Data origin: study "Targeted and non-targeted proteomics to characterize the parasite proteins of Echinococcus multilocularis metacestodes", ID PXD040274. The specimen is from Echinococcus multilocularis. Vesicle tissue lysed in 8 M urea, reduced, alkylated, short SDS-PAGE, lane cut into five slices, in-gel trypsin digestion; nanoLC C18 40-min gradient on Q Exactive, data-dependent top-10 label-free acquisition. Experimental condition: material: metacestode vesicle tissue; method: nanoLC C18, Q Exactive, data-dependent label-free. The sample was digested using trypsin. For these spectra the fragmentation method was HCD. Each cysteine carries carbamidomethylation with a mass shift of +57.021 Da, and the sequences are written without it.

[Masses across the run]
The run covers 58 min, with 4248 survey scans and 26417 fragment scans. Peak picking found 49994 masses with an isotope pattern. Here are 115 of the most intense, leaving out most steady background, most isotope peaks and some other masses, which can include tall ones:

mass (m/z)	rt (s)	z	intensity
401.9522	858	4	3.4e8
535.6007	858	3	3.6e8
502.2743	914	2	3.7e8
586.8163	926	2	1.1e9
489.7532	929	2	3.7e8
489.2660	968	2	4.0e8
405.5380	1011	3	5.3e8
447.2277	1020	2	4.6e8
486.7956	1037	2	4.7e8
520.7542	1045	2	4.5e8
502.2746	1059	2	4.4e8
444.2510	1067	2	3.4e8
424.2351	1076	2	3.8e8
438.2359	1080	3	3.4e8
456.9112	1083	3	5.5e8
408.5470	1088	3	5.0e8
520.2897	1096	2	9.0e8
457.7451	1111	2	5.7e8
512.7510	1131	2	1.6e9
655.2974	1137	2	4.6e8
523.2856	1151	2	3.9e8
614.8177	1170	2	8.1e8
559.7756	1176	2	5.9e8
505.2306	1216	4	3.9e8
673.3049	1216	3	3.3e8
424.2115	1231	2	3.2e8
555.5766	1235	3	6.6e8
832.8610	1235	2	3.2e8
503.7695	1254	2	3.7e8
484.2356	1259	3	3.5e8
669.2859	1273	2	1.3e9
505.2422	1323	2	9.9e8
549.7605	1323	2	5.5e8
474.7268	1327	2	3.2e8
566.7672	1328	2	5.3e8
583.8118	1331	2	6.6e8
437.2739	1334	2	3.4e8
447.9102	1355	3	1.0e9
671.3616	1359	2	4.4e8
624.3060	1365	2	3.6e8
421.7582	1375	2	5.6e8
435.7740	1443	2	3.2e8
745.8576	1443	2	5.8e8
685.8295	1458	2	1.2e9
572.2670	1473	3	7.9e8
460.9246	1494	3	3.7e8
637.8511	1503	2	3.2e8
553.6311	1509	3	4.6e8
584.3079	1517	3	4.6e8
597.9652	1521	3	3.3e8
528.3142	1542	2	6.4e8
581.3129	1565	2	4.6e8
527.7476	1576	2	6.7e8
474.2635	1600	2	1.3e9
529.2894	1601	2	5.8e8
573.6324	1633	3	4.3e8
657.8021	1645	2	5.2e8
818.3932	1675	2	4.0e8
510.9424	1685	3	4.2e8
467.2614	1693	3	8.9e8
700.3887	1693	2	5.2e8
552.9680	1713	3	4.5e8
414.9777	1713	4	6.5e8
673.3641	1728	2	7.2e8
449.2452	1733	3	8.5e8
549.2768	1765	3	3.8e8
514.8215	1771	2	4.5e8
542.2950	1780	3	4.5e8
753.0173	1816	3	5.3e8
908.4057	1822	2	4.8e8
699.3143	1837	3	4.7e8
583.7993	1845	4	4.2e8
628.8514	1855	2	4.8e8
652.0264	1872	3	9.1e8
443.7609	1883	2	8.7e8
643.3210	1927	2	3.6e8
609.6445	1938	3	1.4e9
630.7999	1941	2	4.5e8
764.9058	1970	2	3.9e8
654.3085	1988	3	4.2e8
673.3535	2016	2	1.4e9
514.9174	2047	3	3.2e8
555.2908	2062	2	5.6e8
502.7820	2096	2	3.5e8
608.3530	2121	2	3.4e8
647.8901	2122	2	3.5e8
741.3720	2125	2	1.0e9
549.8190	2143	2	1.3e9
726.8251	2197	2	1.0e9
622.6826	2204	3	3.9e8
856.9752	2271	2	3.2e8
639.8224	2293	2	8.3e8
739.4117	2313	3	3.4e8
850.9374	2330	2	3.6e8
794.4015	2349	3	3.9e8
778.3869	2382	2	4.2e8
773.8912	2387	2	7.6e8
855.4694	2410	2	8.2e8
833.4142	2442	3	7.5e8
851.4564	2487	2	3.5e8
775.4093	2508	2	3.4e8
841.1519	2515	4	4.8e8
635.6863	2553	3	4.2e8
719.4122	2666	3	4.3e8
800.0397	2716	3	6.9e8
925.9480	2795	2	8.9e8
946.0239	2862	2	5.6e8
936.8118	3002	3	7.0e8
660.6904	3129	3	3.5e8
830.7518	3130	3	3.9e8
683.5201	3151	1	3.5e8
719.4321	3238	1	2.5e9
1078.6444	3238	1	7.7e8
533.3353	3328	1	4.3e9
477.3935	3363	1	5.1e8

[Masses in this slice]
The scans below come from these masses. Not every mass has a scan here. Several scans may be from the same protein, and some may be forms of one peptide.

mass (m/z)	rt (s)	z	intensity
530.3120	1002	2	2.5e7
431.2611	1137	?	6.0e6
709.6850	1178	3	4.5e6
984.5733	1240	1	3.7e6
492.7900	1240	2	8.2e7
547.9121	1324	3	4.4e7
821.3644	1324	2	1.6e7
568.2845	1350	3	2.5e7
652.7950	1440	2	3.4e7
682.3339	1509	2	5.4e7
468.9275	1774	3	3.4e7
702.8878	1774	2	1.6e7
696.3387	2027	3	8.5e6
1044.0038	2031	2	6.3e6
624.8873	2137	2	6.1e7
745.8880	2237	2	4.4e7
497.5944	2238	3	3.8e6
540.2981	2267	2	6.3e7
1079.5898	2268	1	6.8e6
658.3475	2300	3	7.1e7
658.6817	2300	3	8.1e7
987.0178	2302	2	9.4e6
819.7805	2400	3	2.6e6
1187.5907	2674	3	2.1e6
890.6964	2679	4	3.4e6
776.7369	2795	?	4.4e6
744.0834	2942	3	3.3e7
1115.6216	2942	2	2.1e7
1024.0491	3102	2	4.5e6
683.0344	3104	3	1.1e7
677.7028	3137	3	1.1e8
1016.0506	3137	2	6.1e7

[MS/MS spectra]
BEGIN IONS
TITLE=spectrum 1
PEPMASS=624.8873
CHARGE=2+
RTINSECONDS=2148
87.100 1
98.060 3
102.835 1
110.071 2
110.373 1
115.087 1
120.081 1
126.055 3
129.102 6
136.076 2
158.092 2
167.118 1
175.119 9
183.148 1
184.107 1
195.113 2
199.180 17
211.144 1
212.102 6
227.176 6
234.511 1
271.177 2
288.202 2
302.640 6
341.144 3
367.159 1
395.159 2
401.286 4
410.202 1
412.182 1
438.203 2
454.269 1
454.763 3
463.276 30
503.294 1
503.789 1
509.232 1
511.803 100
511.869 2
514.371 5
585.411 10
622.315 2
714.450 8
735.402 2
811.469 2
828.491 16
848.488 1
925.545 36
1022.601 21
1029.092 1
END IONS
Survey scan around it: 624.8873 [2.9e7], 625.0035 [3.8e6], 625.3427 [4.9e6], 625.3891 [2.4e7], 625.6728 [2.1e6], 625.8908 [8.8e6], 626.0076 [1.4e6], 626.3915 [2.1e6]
Rank 1: ILPPNEALLLR
Confidence: 99%
Ions assigned:
- 158.092: y1-NH3
- 167.118: internal PP-CO
- 175.119: y1
- 183.148: internal LP-CO
- 184.107: internal PN-CO
- 195.113: internal PP
- 199.180: a2
- 211.144: internal LP
- 212.102: internal PN
- 227.176: b2
- 271.177: y2-NH3
- 288.202: y2
- 341.144: internal PNE
- 401.286: y3
- 412.182: internal PNEA
- 454.269: y8-H2O^2
- 454.763: y8-NH3^2
- 463.276: y8^2
- 503.294: y9-NH3^2
- 509.232: internal PPNEA
- 511.803: y9^2
- 514.371: y4
- 585.411: y5
- 622.315: internal PPNEAL
- 714.450: y6
- 735.402: b7
- 811.469: y7-NH3
- 828.491: y7
- 848.488: b8
- 925.545: y8
- 1022.601: y9

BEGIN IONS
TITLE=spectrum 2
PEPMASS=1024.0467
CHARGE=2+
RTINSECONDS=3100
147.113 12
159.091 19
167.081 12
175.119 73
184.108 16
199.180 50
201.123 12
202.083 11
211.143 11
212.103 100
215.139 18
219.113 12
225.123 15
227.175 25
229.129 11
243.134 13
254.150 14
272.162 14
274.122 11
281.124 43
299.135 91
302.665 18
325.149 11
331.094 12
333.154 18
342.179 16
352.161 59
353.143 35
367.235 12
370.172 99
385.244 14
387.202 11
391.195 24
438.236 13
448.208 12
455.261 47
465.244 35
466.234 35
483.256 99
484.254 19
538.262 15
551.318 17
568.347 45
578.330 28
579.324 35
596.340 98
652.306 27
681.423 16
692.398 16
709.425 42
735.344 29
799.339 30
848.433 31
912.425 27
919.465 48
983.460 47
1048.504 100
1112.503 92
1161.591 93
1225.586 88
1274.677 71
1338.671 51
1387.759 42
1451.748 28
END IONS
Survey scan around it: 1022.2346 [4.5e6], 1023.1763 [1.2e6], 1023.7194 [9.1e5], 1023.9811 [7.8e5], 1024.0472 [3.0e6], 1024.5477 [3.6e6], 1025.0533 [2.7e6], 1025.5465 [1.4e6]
Rank 1: ILPNSALLIEALM(+15.99)NFTDR
Confidence: 99%
Ions assigned:
- 175.119: y1
- 199.180: a2
- 227.175: b2
- 254.150: internal SAL-H2O
- 272.162: internal SAL
- 281.124: internal PNS-H2O
- 299.135: internal PNS
- 370.172: internal PNSA
- 385.244: internal SALL
- 391.195: y3
- 483.256: internal PNSAL
- 538.262: y4
- 568.347: a6
- 578.330: b6-H2O
- 596.340: b6
- 652.306: y5
- 692.398: b7-NH3
- 709.425: b7
- 735.344: y6-CH4SO
- 799.339: y6
- 912.425: y7
- 919.465: y8-CH4SO
- 983.460: y8
- 1048.504: y9-CH4SO
- 1112.503: y9
- 1161.591: y10-CH4SO
- 1225.586: y10
- 1274.677: y11-CH4SO
- 1338.671: y11
- 1387.759: y12-CH4SO
- 1451.748: y12

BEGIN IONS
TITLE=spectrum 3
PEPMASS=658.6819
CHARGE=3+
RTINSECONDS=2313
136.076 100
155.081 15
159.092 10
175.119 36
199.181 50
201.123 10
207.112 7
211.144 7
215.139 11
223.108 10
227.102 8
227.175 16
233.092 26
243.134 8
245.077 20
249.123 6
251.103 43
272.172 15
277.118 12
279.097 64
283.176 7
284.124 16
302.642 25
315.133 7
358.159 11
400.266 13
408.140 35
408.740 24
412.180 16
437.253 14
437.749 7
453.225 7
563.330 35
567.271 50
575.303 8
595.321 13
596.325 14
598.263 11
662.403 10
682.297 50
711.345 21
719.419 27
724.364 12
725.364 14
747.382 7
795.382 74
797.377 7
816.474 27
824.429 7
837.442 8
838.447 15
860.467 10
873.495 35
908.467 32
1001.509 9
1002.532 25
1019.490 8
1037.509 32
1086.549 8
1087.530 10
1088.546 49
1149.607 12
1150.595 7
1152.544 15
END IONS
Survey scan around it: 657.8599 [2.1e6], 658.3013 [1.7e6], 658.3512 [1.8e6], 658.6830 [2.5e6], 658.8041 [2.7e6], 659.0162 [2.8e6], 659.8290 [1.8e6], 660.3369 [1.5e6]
Rank 1: IPGEQWLFEGPGVYKPR selected as M+1
Confidence: 99%
Ions assigned:
- 136.076: immonium Y
- 159.092: immonium W
- 175.119: y1
- 211.144: b2
- 272.172: y2
- 284.124: internal PGE
- 400.266: y3
- 408.740: y7^2
- 412.180: internal PGEQ
- 437.253: y8^2
- 563.330: y4
- 575.303: y10^2
- 598.263: internal PGEQW
- 662.403: y5
- 711.345: b6
- 719.419: y6
- 816.474: y7
- 824.429: b7
- 873.495: y8
- 1002.532: y9
- 1149.607: y10

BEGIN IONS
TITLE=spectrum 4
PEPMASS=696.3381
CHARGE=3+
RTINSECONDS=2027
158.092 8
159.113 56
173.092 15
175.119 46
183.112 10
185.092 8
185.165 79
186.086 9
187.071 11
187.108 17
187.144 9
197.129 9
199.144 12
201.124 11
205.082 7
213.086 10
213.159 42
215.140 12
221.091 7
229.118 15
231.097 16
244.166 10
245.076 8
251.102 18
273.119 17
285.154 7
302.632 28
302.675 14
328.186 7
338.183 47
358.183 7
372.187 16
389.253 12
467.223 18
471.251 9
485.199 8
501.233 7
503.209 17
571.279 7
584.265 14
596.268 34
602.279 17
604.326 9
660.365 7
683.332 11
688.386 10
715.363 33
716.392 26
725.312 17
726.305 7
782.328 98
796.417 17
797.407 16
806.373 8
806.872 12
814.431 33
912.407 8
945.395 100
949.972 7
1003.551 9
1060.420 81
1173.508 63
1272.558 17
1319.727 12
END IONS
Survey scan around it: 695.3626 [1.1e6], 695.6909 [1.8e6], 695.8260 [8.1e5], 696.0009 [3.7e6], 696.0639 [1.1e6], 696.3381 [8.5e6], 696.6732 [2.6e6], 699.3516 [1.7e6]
Rank 1: VITESGQVVLDYGEEEYR selected as M+1
Confidence: 99%
Ions assigned:
- 158.092: y1-NH3
- 175.119: y1
- 185.165: a2
- 186.086: internal GQ
- 187.071: internal GE
- 187.144: internal IT-CO
- 197.129: internal IT-H2O
- 199.144: internal VV
- 201.124: internal LD-CO
- 213.086: internal TE-H2O
- 213.159: b2
- 215.140: internal IT
- 221.091: internal YG
- 229.118: internal LD
- 231.097: internal TE
- 273.119: internal SGQ
- 285.154: internal GQV
- 328.186: internal VLD
- 338.183: y2
- 372.187: internal SGQV
- 467.223: y3
- 596.268: y4
- 715.363: b7
- 725.312: y5
- 782.328: y6
- 796.417: b8-H2O
- 797.407: b8-NH3
- 814.431: b8
- 945.395: y7
- 1060.420: y8
- 1173.508: y9

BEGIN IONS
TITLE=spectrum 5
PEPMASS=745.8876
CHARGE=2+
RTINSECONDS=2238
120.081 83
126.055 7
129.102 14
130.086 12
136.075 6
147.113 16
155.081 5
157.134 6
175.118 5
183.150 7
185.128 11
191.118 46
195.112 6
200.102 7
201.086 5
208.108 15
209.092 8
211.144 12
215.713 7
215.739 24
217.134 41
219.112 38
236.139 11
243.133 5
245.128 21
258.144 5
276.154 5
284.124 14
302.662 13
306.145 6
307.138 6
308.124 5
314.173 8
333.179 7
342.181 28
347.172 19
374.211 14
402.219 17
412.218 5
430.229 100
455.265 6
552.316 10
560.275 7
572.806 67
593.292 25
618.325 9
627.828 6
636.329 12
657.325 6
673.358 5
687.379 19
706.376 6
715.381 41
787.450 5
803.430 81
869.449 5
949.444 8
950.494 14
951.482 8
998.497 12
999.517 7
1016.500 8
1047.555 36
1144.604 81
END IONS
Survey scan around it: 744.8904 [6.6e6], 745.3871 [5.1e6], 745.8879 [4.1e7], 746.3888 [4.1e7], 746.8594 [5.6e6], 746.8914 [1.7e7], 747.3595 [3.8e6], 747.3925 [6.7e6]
Rank 1: FAQPPFPLYPGEK
Confidence: 99%
Ions assigned:
- 120.081: immonium F
- 129.102: y1-H2O
- 130.086: y1-NH3
- 136.075: immonium Y
- 147.113: y1
- 155.081: internal PG
- 183.150: internal PL-CO
- 191.118: a2
- 195.112: internal PP
- 200.102: internal AQ
- 211.144: internal PL
- 217.134: internal PF-CO
- 219.112: b2
- 245.128: internal PF
- 258.144: y2-H2O
- 276.154: y2
- 284.124: internal PGE
- 333.179: y3
- 342.181: internal PPF
- 347.172: b3
- 374.211: internal PLY
- 402.219: y7^2
- 412.218: y4-H2O
- 430.229: y4
- 455.265: internal PFPL
- 552.316: internal PPFPL
- 572.806: y10^2
- 593.292: y5
- 618.325: internal PFPLY
- 627.828: y11-H2O^2
- 657.325: internal PLYPGE
- 706.376: y6
- 715.381: internal PPFPLY
- 803.430: y7
- 950.494: y8
- 1047.555: y9
- 1144.604: y10

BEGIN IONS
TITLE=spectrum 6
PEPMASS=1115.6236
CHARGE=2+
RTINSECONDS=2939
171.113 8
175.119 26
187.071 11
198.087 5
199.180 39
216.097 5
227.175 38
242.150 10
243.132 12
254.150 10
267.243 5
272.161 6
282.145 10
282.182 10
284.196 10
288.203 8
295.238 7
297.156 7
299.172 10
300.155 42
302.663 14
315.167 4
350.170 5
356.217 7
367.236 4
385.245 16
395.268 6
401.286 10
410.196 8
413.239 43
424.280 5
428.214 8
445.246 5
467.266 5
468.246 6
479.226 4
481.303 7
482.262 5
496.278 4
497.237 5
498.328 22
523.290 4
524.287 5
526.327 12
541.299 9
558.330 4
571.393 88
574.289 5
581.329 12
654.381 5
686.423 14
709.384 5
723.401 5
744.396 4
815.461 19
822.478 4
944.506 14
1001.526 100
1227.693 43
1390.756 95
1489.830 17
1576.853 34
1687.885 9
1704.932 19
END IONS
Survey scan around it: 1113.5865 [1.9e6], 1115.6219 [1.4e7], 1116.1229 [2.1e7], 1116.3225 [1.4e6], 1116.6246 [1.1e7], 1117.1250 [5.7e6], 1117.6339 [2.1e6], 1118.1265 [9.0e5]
Rank 1: LLEGIQSVYILGEEDGLIIR
Confidence: 99%
Ions assigned:
- 171.113: internal GI
- 175.119: y1
- 187.071: internal EG
- 198.087: internal QS-H2O
- 199.180: a2
- 216.097: internal QS
- 227.175: b2
- 242.150: internal IQ
- 243.132: internal LE
- 282.145: internal LEG-H2O
- 284.196: internal ILG
- 288.203: y2
- 297.156: internal QSV-H2O
- 299.172: internal GIQ
- 300.155: internal LEG
- 315.167: internal QSV
- 350.170: internal SVY
- 356.217: b3
- 385.245: a4
- 401.286: y3
- 413.239: b4
- 428.214: internal EGIQ
- 498.328: a5
- 526.327: b5
- 571.393: y5
- 654.381: b6
- 686.423: y6
- 723.401: b7-H2O
- 815.461: y7
- 822.478: b8-H2O
- 944.506: y8
- 1001.526: y9
- 1227.693: y11
- 1390.756: y12
- 1489.830: y13
- 1576.853: y14
- 1687.885: y15-NH3

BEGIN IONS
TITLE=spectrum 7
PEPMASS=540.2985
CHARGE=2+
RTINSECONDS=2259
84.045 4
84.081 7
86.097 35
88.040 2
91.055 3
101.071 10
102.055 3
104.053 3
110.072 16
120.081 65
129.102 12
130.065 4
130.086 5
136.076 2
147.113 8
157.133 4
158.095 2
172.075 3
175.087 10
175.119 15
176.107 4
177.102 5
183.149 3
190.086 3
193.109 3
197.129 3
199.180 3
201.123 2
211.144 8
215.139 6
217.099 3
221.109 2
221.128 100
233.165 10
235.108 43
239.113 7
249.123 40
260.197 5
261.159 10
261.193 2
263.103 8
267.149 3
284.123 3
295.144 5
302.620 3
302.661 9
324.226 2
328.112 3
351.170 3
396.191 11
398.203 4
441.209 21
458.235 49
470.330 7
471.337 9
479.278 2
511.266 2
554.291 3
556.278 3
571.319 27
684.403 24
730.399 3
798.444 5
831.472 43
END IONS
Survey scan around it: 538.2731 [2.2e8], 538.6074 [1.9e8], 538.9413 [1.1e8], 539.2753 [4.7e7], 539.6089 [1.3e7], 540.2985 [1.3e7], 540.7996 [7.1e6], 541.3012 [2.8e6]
Rank 1: TFFLLPGER
Confidence: 99%
Ions assigned:
- 84.045: immonium E-H2O
- 86.097: immonium L/I
- 102.055: immonium E
- 120.081: immonium F
- 158.095: y1-NH3
- 175.119: y1
- 183.149: internal LP-CO
- 211.144: internal LP
- 221.109: y4-NH3^2
- 221.128: a2
- 233.165: internal FL-CO
- 249.123: b2
- 261.159: internal FL
- 267.149: internal FF-CO
- 284.123: internal PGE
- 295.144: internal FF
- 324.226: internal LLP
- 396.191: b3
- 441.209: y4-NH3
- 458.235: y4
- 554.291: y5-NH3
- 571.319: y5
- 684.403: y6
- 831.472: y7

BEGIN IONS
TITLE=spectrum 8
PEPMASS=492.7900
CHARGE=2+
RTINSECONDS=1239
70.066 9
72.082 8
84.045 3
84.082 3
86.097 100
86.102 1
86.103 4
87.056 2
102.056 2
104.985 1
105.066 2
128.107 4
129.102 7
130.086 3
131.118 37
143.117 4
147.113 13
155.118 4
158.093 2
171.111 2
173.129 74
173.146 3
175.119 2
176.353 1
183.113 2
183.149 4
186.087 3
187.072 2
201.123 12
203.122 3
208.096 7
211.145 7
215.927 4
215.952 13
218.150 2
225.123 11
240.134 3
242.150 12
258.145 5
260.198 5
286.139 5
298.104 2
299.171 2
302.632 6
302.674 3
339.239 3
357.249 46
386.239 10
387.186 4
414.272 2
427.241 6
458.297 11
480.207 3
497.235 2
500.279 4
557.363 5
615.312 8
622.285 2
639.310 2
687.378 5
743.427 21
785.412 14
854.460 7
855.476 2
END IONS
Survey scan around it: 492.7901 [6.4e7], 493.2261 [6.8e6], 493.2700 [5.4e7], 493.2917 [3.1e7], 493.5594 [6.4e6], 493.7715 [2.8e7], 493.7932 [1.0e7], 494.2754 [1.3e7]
Rank 1: LQGEVTPLK
Confidence: 99%
Ions assigned:
- 70.066: immonium P
- 72.082: immonium V
- 84.045: immonium E-H2O
- 84.082: immonium K-NH3
- 86.097: immonium L/I
- 102.056: immonium E
- 129.102: y1-H2O
- 130.086: y1-NH3
- 147.113: y1
- 158.093: internal QG-CO
- 183.149: internal PL-CO
- 186.087: internal QG
- 187.072: internal GE
- 211.145: internal PL
- 225.123: b2-NH3
- 242.150: b2
- 260.198: y2
- 286.139: internal GEV
- 299.171: b3
- 339.239: y3-H2O
- 357.249: y3
- 387.186: internal GEVT
- 427.241: y8-H2O^2
- 458.297: y4
- 557.363: y5
- 743.427: y7
- 854.460: y8-NH3
Probably co-isolated: SIGIDNPAAK [z=2] - b2 201.123, y2 218.150, b3 258.145, y4 386.239, y5 500.279, y6 615.312, y8 785.412

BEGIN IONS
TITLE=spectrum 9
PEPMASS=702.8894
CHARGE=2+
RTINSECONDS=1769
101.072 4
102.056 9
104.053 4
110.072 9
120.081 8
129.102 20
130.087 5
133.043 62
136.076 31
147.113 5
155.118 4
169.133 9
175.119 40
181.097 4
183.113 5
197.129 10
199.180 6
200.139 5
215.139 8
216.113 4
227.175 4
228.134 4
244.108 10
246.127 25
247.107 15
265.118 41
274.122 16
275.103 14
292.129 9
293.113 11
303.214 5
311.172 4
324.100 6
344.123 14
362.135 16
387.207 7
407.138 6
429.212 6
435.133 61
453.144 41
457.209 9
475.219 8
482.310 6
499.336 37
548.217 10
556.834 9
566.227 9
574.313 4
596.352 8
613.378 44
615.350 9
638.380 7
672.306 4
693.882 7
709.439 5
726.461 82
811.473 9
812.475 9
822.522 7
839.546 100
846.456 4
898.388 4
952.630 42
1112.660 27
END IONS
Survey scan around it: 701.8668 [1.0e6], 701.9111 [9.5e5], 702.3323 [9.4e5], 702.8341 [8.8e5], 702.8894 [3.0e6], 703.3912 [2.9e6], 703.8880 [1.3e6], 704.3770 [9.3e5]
Rank 1: EYCIILNPVKR
Confidence: 99%
Ions assigned:
- 102.056: a1
- 133.043: immonium C(cam)
- 136.076: immonium Y
- 169.133: internal PV-CO
- 175.119: y1
- 197.129: internal PV
- 199.180: internal II-CO
- 200.139: internal LN-CO
- 227.175: internal II
- 228.134: internal LN
- 246.127: internal CI-CO
- 265.118: a2
- 274.122: internal CI
- 275.103: b2-H2O
- 293.113: b2
- 303.214: y2
- 311.172: internal NPV
- 324.100: internal YC
- 387.207: internal CII
- 435.133: b3-H2O
- 453.144: b3
- 482.310: y4-NH3
- 499.336: y4
- 548.217: b4-H2O
- 556.834: y9^2
- 566.227: b4
- 596.352: y5-NH3
- 613.378: y5
- 693.882: p-H2O^2
- 709.439: y6-NH3
- 726.461: y6
- 822.522: y7-NH3
- 839.546: y7
- 952.630: y8
- 1112.660: y9

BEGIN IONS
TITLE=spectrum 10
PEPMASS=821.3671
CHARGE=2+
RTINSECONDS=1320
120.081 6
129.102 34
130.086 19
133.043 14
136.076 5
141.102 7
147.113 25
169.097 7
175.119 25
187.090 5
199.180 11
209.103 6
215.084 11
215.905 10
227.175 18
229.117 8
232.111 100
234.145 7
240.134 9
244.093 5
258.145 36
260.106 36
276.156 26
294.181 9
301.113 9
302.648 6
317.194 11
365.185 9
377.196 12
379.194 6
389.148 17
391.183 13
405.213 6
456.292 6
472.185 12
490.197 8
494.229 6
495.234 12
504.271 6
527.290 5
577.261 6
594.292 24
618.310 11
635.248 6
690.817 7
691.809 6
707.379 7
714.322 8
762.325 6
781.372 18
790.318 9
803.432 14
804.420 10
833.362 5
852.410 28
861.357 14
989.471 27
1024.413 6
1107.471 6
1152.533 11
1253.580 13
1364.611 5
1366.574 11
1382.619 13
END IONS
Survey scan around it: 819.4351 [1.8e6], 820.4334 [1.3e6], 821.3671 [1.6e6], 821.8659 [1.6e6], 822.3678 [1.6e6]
Rank 1: CVETYHAYNLDEK
Confidence: 99%
Ions assigned:
- 129.102: y1-H2O
- 130.086: y1-NH3
- 133.043: a1
- 136.076: immonium Y
- 147.113: y1
- 209.103: internal HA
- 229.117: internal VE
- 232.111: a2
- 258.145: y2-H2O
- 260.106: b2
- 276.156: y2
- 389.148: b3
- 391.183: y3
- 472.185: b4-H2O
- 490.197: b4
- 495.234: y8^2
- 504.271: y4
- 618.310: y5
- 635.248: b5-H2O
- 691.809: y11^2
- 762.325: a6
- 781.372: y6
- 790.318: b6
- 833.362: a7
- 852.410: y7
- 861.357: b7
- 989.471: y8
- 1024.413: b8
- 1152.533: y9
- 1253.580: y10
- 1364.611: y11-H2O
- 1366.574: b11
- 1382.619: y11

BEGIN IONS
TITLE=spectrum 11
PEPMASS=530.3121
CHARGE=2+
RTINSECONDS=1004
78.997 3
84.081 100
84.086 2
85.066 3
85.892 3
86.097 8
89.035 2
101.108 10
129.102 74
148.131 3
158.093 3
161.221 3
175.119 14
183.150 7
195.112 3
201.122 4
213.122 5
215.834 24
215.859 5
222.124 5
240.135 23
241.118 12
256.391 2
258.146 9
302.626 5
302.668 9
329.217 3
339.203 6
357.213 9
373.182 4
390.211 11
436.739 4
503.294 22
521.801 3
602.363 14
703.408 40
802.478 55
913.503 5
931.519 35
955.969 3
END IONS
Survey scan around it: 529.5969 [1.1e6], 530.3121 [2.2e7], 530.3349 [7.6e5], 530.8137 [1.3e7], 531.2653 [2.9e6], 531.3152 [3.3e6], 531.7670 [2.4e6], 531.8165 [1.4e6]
Rank 1: KEVTVLSQR
Confidence: 99%
Ions assigned:
- 84.081: immonium K-NH3
- 86.097: immonium L/I
- 101.108: a1
- 158.093: y1-NH3
- 175.119: y1
- 201.122: internal VT
- 240.135: b2-H2O
- 241.118: b2-NH3
- 258.146: b2
- 329.217: a3
- 339.203: b3-H2O
- 357.213: b3
- 373.182: y3-NH3
- 390.211: y3
- 503.294: y4
- 521.801: p-NH3^2
- 602.363: y5
- 703.408: y6
- 802.478: y7
- 913.503: y8-H2O
- 931.519: y8

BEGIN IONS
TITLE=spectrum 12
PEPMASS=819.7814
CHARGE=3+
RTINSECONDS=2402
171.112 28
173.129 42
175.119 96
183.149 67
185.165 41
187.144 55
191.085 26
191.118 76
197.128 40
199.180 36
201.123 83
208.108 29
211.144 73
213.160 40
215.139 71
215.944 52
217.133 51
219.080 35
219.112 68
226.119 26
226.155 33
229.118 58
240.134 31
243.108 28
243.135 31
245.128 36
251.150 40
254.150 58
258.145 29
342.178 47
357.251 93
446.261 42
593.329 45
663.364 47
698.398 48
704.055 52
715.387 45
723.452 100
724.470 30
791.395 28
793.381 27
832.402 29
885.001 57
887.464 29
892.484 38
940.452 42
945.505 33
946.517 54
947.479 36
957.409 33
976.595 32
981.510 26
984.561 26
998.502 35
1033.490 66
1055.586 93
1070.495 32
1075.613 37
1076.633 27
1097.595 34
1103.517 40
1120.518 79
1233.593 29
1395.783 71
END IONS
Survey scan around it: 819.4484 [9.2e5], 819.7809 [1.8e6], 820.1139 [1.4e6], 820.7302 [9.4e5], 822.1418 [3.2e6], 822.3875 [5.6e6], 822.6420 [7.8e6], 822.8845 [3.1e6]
Rank 1: FAQPPFPLYPGEKLQGEVTPLK selected as M+1
Confidence: 80%
Ions assigned:
- 191.118: a2
- 219.112: b2
- 357.251: y3
- 698.398: y13^2
- 704.055: y19^3
- 885.001: y16^2
- 984.561: y9
- 1055.586: y19^2
- 1395.783: y13

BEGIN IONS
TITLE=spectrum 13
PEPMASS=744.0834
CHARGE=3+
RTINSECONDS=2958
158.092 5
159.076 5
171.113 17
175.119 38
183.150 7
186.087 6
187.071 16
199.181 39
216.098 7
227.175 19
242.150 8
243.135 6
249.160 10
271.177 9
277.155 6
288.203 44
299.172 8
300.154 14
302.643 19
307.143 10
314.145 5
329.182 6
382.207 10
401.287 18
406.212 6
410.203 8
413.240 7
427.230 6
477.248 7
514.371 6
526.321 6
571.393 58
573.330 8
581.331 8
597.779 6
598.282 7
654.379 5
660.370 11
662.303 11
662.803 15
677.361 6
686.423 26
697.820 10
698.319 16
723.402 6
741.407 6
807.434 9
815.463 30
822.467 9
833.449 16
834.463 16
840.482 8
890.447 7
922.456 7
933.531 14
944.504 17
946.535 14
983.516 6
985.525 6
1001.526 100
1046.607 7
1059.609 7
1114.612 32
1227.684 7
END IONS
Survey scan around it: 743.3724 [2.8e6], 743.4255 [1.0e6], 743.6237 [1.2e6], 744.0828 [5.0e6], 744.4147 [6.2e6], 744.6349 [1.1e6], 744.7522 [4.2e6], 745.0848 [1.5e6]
Same neutral mass as scan 6, at another charge and at about the same time. Shared peaks include scan 6's y2, y3, y5, y6, y7, y8, y9 and y11.
Rank 1: LLEGIQSVYILGEEDGLIIR
Confidence: 99%
Ions assigned:
- 158.092: y1-NH3
- 159.076: internal EG-CO
- 171.113: internal GI
- 175.119: y1
- 187.071: internal EG
- 199.181: a2
- 216.098: internal QS
- 227.175: b2
- 242.150: internal IQ
- 243.135: internal LE
- 249.160: internal YI-CO
- 271.177: y2-NH3
- 277.155: internal YI
- 288.203: y2
- 299.172: internal GIQ
- 300.154: internal LEG
- 329.182: internal IQS
- 401.287: y3
- 413.240: b4
- 514.371: y4
- 526.321: b5
- 571.393: y5
- 654.379: b6
- 686.423: y6
- 723.402: b7-H2O
- 741.407: b7
- 815.463: y7
- 822.467: b8-H2O
- 840.482: b8
- 944.504: y8
- 983.516: y9-H2O
- 1001.526: y9
- 1114.612: y10
- 1227.684: y11

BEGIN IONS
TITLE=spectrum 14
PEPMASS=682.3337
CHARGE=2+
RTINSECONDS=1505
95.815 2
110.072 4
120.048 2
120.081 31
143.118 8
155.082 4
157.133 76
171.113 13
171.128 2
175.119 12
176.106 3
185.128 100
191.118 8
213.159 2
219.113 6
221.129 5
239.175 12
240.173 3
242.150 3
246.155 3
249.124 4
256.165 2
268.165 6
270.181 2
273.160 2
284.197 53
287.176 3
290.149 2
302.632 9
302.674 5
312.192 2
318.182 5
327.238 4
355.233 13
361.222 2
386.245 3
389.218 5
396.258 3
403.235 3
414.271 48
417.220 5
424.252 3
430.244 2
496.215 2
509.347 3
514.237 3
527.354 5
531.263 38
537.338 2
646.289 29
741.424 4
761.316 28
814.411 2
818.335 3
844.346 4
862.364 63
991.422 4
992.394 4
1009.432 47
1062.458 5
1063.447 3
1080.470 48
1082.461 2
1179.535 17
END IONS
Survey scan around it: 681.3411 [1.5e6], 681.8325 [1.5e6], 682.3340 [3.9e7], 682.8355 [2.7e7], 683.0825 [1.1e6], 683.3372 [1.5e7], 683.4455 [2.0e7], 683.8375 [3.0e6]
Rank 1: AIVAFTDDNGNAR
Confidence: 99%
Ions assigned:
- 120.081: immonium F
- 143.118: internal VA-CO
- 157.133: a2
- 171.113: internal VA
- 175.119: y1
- 185.128: b2
- 191.118: internal AF-CO
- 213.159: internal IV
- 219.113: internal AF
- 221.129: internal FT-CO
- 246.155: y2
- 249.124: internal FT
- 284.197: b3
- 318.182: internal VAF
- 327.238: a4
- 355.233: b4
- 417.220: y4
- 496.215: y9-H2O^2
- 514.237: y5-NH3
- 531.263: y5
- 646.289: y6
- 761.316: y7
- 844.346: y8-H2O
- 862.364: y8
- 991.422: y9-H2O
- 1009.432: y9
- 1062.458: y10-H2O
- 1063.447: y10-NH3
- 1080.470: y10
- 1179.535: y11

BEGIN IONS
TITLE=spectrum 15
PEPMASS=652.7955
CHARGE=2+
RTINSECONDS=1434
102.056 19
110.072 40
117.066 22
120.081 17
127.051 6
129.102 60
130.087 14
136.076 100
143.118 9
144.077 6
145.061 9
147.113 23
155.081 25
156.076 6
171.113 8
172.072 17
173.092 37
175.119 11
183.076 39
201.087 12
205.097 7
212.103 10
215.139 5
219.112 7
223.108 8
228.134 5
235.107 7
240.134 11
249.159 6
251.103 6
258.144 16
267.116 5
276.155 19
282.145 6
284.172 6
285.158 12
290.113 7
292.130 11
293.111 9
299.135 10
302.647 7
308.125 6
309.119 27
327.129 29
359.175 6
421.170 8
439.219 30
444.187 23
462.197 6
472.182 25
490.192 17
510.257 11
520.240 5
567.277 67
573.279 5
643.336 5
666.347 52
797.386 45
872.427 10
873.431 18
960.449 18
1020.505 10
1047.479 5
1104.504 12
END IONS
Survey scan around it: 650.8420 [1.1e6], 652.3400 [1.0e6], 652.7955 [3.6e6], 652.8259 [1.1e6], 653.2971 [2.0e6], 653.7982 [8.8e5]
Rank 1: EAGSYMVGAYEK
Confidence: 99%
Ions assigned:
- 102.056: a1
- 117.066: internal GS-CO
- 127.051: internal GS-H2O
- 129.102: y1-H2O
- 130.087: y1-NH3
- 136.076: immonium Y
- 145.061: internal GS
- 147.113: y1
- 173.092: a2
- 183.076: b2-H2O
- 201.087: b2
- 223.108: internal SY-CO
- 228.134: internal VGA
- 235.107: internal AY
- 251.103: internal SY
- 258.144: y2-H2O
- 276.155: y2
- 290.113: internal GSY-H2O
- 292.130: internal GAY
- 308.125: internal GSY
- 327.129: b4-H2O
- 359.175: internal MVGA
- 421.170: internal GAYE
- 439.219: y3
- 490.192: b5-H2O
- 510.257: y4
- 567.277: y5
- 666.347: y6
- 797.386: y7
- 960.449: y8
- 1047.479: y9
- 1104.504: y10

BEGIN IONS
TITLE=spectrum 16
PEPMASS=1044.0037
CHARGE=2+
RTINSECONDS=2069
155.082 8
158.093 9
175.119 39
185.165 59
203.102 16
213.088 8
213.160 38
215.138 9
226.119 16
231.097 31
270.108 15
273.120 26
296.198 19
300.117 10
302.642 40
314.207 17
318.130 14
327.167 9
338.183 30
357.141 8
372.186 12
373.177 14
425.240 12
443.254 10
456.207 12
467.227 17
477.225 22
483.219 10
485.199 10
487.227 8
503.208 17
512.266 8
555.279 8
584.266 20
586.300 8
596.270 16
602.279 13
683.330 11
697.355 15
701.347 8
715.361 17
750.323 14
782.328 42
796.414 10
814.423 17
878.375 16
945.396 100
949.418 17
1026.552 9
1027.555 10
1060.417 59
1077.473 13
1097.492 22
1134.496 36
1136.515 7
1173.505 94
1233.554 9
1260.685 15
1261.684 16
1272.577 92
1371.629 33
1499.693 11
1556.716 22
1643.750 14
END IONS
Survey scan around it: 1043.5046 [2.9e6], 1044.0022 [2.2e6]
Rank 1: VITESGQVVLDYGEEEYR selected as M+1
Confidence: 99%
Ions assigned:
- 158.093: y1-NH3
- 175.119: y1
- 185.165: a2
- 203.102: internal TE-CO
- 213.088: internal TE-H2O
- 213.160: b2
- 215.138: internal IT
- 231.097: internal TE
- 273.120: internal SGQ
- 296.198: b3-H2O
- 300.117: internal TES-H2O
- 314.207: b3
- 318.130: internal TES
- 338.183: y2
- 372.186: internal SGQV
- 425.240: b4-H2O
- 443.254: b4
- 467.227: y3
- 512.266: b5-H2O
- 596.270: y4
- 697.355: b7-H2O
- 715.361: b7
- 782.328: y6
- 796.414: b8-H2O
- 814.423: b8
- 878.375: y15-NH3^2
- 945.396: y7
- 1060.417: y8
- 1173.505: y9
- 1272.577: y10
- 1371.629: y11
- 1499.693: y12
- 1556.716: y13
- 1643.750: y14

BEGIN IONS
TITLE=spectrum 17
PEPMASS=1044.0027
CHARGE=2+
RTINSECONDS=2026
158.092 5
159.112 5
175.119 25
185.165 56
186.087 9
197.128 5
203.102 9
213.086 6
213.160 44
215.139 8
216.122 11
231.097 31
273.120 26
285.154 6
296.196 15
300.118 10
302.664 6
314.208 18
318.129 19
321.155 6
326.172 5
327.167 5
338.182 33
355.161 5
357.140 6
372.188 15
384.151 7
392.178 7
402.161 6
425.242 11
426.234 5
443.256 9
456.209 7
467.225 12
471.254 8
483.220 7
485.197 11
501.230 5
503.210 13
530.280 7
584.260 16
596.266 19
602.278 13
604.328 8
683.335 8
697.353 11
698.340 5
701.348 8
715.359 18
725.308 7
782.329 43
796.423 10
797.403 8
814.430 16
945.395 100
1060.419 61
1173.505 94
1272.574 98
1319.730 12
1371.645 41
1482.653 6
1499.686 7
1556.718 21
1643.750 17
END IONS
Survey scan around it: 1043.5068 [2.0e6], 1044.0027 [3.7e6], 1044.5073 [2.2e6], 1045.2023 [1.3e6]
Rank 1: VITESGQVVLDYGEEEYR selected as M+1
Confidence: 99%
Ions assigned:
- 158.092: y1-NH3
- 175.119: y1
- 185.165: a2
- 186.087: internal GQ
- 197.128: internal IT-H2O
- 203.102: internal TE-CO
- 213.086: internal TE-H2O
- 213.160: b2
- 215.139: internal IT
- 231.097: internal TE
- 273.120: internal SGQ
- 285.154: internal GQV
- 296.196: b3-H2O
- 300.118: internal TES-H2O
- 314.208: b3
- 318.129: internal TES
- 321.155: y2-NH3
- 338.182: y2
- 372.188: internal SGQV
- 402.161: internal ESGQ
- 425.242: b4-H2O
- 443.256: b4
- 467.225: y3
- 530.280: b5
- 596.266: y4
- 697.353: b7-H2O
- 698.340: b7-NH3
- 715.359: b7
- 725.308: y5
- 782.329: y6
- 796.423: b8-H2O
- 797.403: b8-NH3
- 814.430: b8
- 945.395: y7
- 1060.419: y8
- 1173.505: y9
- 1272.574: y10
- 1371.645: y11
- 1499.686: y12
- 1556.718: y13
- 1643.750: y14

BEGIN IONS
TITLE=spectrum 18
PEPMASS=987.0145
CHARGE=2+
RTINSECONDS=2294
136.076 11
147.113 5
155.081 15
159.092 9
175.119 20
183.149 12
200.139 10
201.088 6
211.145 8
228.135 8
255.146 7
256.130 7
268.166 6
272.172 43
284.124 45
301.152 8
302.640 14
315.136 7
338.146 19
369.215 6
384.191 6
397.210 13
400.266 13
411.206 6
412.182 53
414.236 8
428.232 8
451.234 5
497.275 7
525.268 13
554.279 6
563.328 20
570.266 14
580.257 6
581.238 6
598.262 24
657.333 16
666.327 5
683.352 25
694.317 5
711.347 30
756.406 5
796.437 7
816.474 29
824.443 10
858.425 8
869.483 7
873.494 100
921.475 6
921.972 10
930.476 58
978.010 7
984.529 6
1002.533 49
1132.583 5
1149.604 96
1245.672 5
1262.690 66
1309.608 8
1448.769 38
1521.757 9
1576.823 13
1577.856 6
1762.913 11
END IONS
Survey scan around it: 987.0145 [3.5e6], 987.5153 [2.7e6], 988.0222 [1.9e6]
Rank 1: IPGEQWLFEGPGVYKPR
Confidence: 99%
Ions assigned:
- 136.076: immonium Y
- 155.081: internal PG
- 159.092: immonium W
- 175.119: y1
- 183.149: a2
- 211.145: b2
- 255.146: y2-NH3
- 268.166: b3
- 272.172: y2
- 284.124: internal PGE
- 369.215: a4
- 397.210: b4
- 400.266: y3
- 412.182: internal PGEQ
- 428.232: internal QWL
- 497.275: a5
- 525.268: b5
- 563.328: y4
- 598.262: internal PGEQW
- 683.352: a6
- 694.317: b6-NH3
- 711.347: b6
- 816.474: y7
- 873.494: y8
- 921.475: y16-H2O^2
- 921.972: y16-NH3^2
- 930.476: y16^2
- 978.010: p-H2O^2
- 984.529: y9-H2O
- 1002.533: y9
- 1132.583: y10-NH3
- 1149.604: y10
- 1245.672: y11-NH3
- 1262.690: y11
- 1448.769: y12
- 1576.823: y13

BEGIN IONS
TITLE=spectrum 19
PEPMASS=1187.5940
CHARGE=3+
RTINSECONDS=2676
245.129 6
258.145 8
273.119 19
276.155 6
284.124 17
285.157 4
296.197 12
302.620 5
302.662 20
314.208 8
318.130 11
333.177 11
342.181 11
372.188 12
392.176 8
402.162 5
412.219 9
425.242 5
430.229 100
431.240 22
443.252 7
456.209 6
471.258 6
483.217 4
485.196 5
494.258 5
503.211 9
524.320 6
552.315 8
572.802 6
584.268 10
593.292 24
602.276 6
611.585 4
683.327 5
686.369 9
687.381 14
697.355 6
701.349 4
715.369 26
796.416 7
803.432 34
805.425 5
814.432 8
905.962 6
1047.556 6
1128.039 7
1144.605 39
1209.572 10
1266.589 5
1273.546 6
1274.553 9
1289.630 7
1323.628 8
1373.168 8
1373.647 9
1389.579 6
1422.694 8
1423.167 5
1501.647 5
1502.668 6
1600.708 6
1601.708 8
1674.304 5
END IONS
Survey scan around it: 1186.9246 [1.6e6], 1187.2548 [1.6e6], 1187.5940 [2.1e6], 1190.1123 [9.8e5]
Rank 1: VITESGQVVLDYGEEEYRFAQ(+0.98)PPFPLYPGEK selected as M+2
Confidence: 90%
Ions assigned:
- 245.129: internal PF
- 258.145: y2-H2O
- 273.119: internal SGQ
- 276.155: y2
- 284.124: internal PGE
- 285.157: internal GQV
- 296.197: b3-H2O
- 314.208: b3
- 318.130: internal TES
- 333.177: y3
- 342.181: internal PPF
- 372.188: internal SGQV
- 402.162: internal ESGQ
- 412.219: y4-H2O
- 425.242: b4-H2O
- 430.229: y4
- 443.252: b4
- 471.258: internal PLYP
- 552.315: internal PPFPL
- 572.802: y10^2
- 593.292: y5
- 697.355: b7-H2O
- 715.369: b7
- 796.416: b8-H2O
- 803.432: y7
- 814.432: b8
- 905.962: y15^2
- 1047.556: y9
- 1128.039: y19^2
- 1144.605: y10
- 1209.572: y20^2
- 1323.628: y22^2
- 1373.168: y23^2
- 1422.694: y24^2

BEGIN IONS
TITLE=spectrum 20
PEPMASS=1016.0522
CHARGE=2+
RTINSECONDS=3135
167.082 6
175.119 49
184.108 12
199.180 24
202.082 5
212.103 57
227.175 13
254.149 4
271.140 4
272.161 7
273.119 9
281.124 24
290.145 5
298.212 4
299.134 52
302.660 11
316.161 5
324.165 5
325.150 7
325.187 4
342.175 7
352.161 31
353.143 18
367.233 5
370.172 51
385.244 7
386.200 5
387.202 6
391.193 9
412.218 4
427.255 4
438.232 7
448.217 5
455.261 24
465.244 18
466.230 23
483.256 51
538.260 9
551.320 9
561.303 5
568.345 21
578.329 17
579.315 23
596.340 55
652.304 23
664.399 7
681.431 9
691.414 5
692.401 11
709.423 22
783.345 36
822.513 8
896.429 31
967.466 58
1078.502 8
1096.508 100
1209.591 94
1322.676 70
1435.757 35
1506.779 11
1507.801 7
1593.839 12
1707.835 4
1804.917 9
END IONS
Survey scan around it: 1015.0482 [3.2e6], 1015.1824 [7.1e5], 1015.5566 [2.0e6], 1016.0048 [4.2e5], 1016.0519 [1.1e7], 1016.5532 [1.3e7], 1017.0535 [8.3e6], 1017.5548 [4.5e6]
Relative to scan 2, the neutral mass is about 15.99 Da lighter. Shared peaks include scan 2's b2, b6, b7, y1, y3, y4 and y5. Moved by the same mass: scan 2's y6 to 783.345, y7 to 896.429, y8 to 967.466, y9 to 1096.508, y10 to 1209.591.
Rank 1: ILPNSALLIEALMNFTDR
Confidence: 99%
Ions assigned:
- 175.119: y1
- 184.108: internal PN-CO
- 199.180: a2
- 202.082: internal NS
- 212.103: internal PN
- 227.175: b2
- 254.149: internal SAL-H2O
- 272.161: internal SAL
- 273.119: y2-NH3
- 281.124: internal PNS-H2O
- 290.145: y2
- 298.212: internal ALL
- 299.134: internal PNS
- 325.187: internal LPN
- 370.172: internal PNSA
- 385.244: internal SALL
- 391.193: y3
- 412.218: internal LPNS
- 427.255: internal LIEA
- 483.256: internal PNSAL
- 538.260: y4
- 568.345: a6
- 578.329: b6-H2O
- 579.315: b6-NH3
- 596.340: b6
- 652.304: y5
- 681.431: a7
- 691.414: b7-H2O
- 692.401: b7-NH3
- 709.423: b7
- 783.345: y6
- 822.513: b8
- 896.429: y7
- 967.466: y8
- 1078.502: y9-H2O
- 1096.508: y9
- 1209.591: y10
- 1322.676: y11
- 1435.757: y12
- 1593.839: y14
- 1804.917: y16

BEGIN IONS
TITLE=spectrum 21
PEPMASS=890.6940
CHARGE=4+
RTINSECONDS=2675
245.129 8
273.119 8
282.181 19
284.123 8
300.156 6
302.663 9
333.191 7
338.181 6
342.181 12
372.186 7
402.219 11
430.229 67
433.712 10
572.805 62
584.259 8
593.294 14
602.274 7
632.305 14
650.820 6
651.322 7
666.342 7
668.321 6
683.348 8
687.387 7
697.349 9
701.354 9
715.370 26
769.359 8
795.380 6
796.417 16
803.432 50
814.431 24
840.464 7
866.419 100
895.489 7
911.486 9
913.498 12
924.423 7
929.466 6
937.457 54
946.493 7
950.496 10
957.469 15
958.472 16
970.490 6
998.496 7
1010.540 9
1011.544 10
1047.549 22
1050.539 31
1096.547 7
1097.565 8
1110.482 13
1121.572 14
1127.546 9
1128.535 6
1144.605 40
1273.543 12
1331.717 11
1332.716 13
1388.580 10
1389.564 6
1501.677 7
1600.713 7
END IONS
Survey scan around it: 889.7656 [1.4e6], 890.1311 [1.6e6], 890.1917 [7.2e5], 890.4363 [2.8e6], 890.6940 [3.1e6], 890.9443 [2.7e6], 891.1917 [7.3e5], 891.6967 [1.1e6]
Rank 1: VITESGQVVLDYGEEEYRFAQPPFPLYPGEK selected as M+2
Confidence: 90%
Ions assigned:
- 273.119: internal SGQ
- 284.123: internal PGE
- 342.181: internal PPF
- 372.186: internal SGQV
- 402.219: y7^2
- 430.229: y4
- 572.805: y10^2
- 593.294: y5
- 697.349: b7-H2O
- 796.417: b8-H2O
- 803.432: y7
- 814.431: b8
- 895.489: b9-H2O
- 913.498: b9
- 950.496: y8
- 1047.549: y9
- 1127.546: y19^2
- 1144.605: y10

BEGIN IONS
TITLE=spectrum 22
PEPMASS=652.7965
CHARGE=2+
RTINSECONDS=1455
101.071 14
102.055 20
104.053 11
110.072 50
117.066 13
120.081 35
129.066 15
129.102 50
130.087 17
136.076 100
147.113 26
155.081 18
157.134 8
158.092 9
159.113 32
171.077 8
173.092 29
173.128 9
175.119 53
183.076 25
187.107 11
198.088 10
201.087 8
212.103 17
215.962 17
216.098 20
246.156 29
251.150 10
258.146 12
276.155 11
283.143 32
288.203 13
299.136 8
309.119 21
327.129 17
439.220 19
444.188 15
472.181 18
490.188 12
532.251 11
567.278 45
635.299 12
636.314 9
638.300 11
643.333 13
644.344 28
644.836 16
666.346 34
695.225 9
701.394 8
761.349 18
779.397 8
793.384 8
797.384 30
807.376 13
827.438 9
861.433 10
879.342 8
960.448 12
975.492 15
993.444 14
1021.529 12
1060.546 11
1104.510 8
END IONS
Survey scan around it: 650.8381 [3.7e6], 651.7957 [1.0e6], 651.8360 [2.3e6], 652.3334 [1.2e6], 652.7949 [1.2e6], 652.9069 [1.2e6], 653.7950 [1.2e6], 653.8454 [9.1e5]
Same precursor as scan 15 and at about the same time. Recurring here: that scan's y1, y2, y3, y5, y6, y7, y8 and y10.
Rank 1: EAGSYMVGAYEK
Confidence: 99%
Ions assigned:
- 102.055: a1
- 104.053: immonium M
- 129.102: y1-H2O
- 130.087: y1-NH3
- 136.076: immonium Y
- 147.113: y1
- 173.092: a2
- 183.076: b2-H2O
- 198.088: internal AGS-H2O
- 201.087: b2
- 216.098: internal AGS
- 258.146: y2-H2O
- 276.155: y2
- 327.129: b4-H2O
- 439.220: y3
- 490.188: b5-H2O
- 567.278: y5
- 666.346: y6
- 797.384: y7
- 960.448: y8
- 1104.510: y10

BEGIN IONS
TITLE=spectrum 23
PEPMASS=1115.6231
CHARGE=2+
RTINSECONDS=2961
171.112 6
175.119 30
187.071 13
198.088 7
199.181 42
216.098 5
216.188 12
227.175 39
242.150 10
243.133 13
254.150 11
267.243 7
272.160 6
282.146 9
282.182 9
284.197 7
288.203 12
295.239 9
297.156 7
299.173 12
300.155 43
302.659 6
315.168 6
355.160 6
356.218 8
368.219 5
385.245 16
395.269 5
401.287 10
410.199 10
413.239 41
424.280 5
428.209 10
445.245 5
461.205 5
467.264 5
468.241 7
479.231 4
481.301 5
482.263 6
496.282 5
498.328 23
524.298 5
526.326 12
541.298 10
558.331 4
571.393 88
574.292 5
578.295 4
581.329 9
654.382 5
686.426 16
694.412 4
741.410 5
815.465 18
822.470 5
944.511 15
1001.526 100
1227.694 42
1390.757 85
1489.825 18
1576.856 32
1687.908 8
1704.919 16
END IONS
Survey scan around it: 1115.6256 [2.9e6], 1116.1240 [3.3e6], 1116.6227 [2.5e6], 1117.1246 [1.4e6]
The same precursor as scan 6 and at about the same time. Recurring here: scan 6's y6, y7, y8, y9, y11, y12, y13 and y14.
Rank 1: LLEGIQSVYILGEEDGLIIR
Confidence: 99%
Ions assigned:
- 171.112: internal GI
- 175.119: y1
- 187.071: internal EG
- 198.088: internal QS-H2O
- 199.181: a2
- 216.098: internal QS
- 227.175: b2
- 242.150: internal IQ
- 243.133: internal LE
- 282.146: internal LEG-H2O
- 284.197: internal ILG
- 288.203: y2
- 297.156: internal QSV-H2O
- 299.173: internal GIQ
- 300.155: internal LEG
- 315.168: internal QSV
- 356.218: b3
- 385.245: a4
- 401.287: y3
- 413.239: b4
- 498.328: a5
- 526.326: b5
- 571.393: y5
- 654.382: b6
- 686.426: y6
- 741.410: b7
- 815.465: y7
- 822.470: b8-H2O
- 944.511: y8
- 1001.526: y9
- 1227.694: y11
- 1390.757: y12
- 1489.825: y13
- 1576.856: y14
- 1704.919: y15

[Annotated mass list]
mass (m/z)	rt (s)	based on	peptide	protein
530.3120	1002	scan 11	KEVTVLSQR	Major vault protein (M5A7J4)
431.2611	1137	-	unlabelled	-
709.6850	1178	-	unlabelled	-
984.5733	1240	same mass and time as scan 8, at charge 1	LQGEVTPLK	Major vault protein (M5A7J4)
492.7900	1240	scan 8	LQGEVTPLK	Major vault protein (M5A7J4)
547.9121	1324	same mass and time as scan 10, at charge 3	CVETYHAYNLDEK	Major vault protein (M5A7J4)
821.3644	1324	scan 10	CVETYHAYNLDEK	Major vault protein (M5A7J4)
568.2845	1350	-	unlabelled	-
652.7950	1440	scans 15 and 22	EAGSYMVGAYEK	Major vault protein (M5A7J4)
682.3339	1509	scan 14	AIVAFTDDNGNAR	Major vault protein (M5A7J4)
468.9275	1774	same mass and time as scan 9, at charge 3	EYCIILNPVKR	Major vault protein (M5A7J4)
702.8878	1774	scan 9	EYCIILNPVKR	Major vault protein (M5A7J4)
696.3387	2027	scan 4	VITESGQVVLDYGEEEYR selected as M+1	Major vault protein (M5A7J4)
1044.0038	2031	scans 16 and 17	VITESGQVVLDYGEEEYR selected as M+1	Major vault protein (M5A7J4)
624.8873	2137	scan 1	ILPPNEALLLR	Major vault protein (M5A7J4)
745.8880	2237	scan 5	FAQPPFPLYPGEK	Major vault protein (M5A7J4)
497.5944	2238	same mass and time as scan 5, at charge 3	FAQPPFPLYPGEK	Major vault protein (M5A7J4)
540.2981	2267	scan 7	TFFLLPGER	Major vault protein (M5A7J4)
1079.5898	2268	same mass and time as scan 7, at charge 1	TFFLLPGER	Major vault protein (M5A7J4)
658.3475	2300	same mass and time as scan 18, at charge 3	IPGEQWLFEGPGVYKPR	Major vault protein (M5A7J4)
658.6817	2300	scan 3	IPGEQWLFEGPGVYKPR selected as M+1	Major vault protein (M5A7J4)
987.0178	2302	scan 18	IPGEQWLFEGPGVYKPR	Major vault protein (M5A7J4)
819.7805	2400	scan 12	FAQPPFPLYPGEKLQGEVTPLK selected as M+1 (uncertain)	Major vault protein (M5A7J4), if the peptide is right
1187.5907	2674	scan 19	VITESGQVVLDYGEEEYRFAQ(+0.98)PPFPLYPGEK selected as M+2	Major vault protein (M5A7J4)
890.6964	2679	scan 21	VITESGQVVLDYGEEEYRFAQPPFPLYPGEK selected as M+2	Major vault protein (M5A7J4)
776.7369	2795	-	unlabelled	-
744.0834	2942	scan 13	LLEGIQSVYILGEEDGLIIR	Major vault protein (M5A7J4)
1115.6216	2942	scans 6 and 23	LLEGIQSVYILGEEDGLIIR	Major vault protein (M5A7J4)
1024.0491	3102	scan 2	ILPNSALLIEALM(+15.99)NFTDR	Major vault protein (M5A7J4)
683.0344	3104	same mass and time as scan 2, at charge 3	ILPNSALLIEALM(+15.99)NFTDR	Major vault protein (M5A7J4)
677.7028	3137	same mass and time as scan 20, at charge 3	ILPNSALLIEALMNFTDR	Major vault protein (M5A7J4)
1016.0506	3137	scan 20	ILPNSALLIEALMNFTDR	Major vault protein (M5A7J4)

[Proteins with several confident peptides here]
- Scans 1, 2, 3, 4, 5, 6, 7, 8, 9, 10, 11, 13, 14, 15, 16, 17, 18, 19, 20, 21, 22 and 23: 14 peptides of Major vault protein (EmuJ_000142500, M5A7J4). These scans cover residues 61-71, 77-166, 171-188, 203-227 and 310-338 of its 869 residues. Scan 12 may belong here too.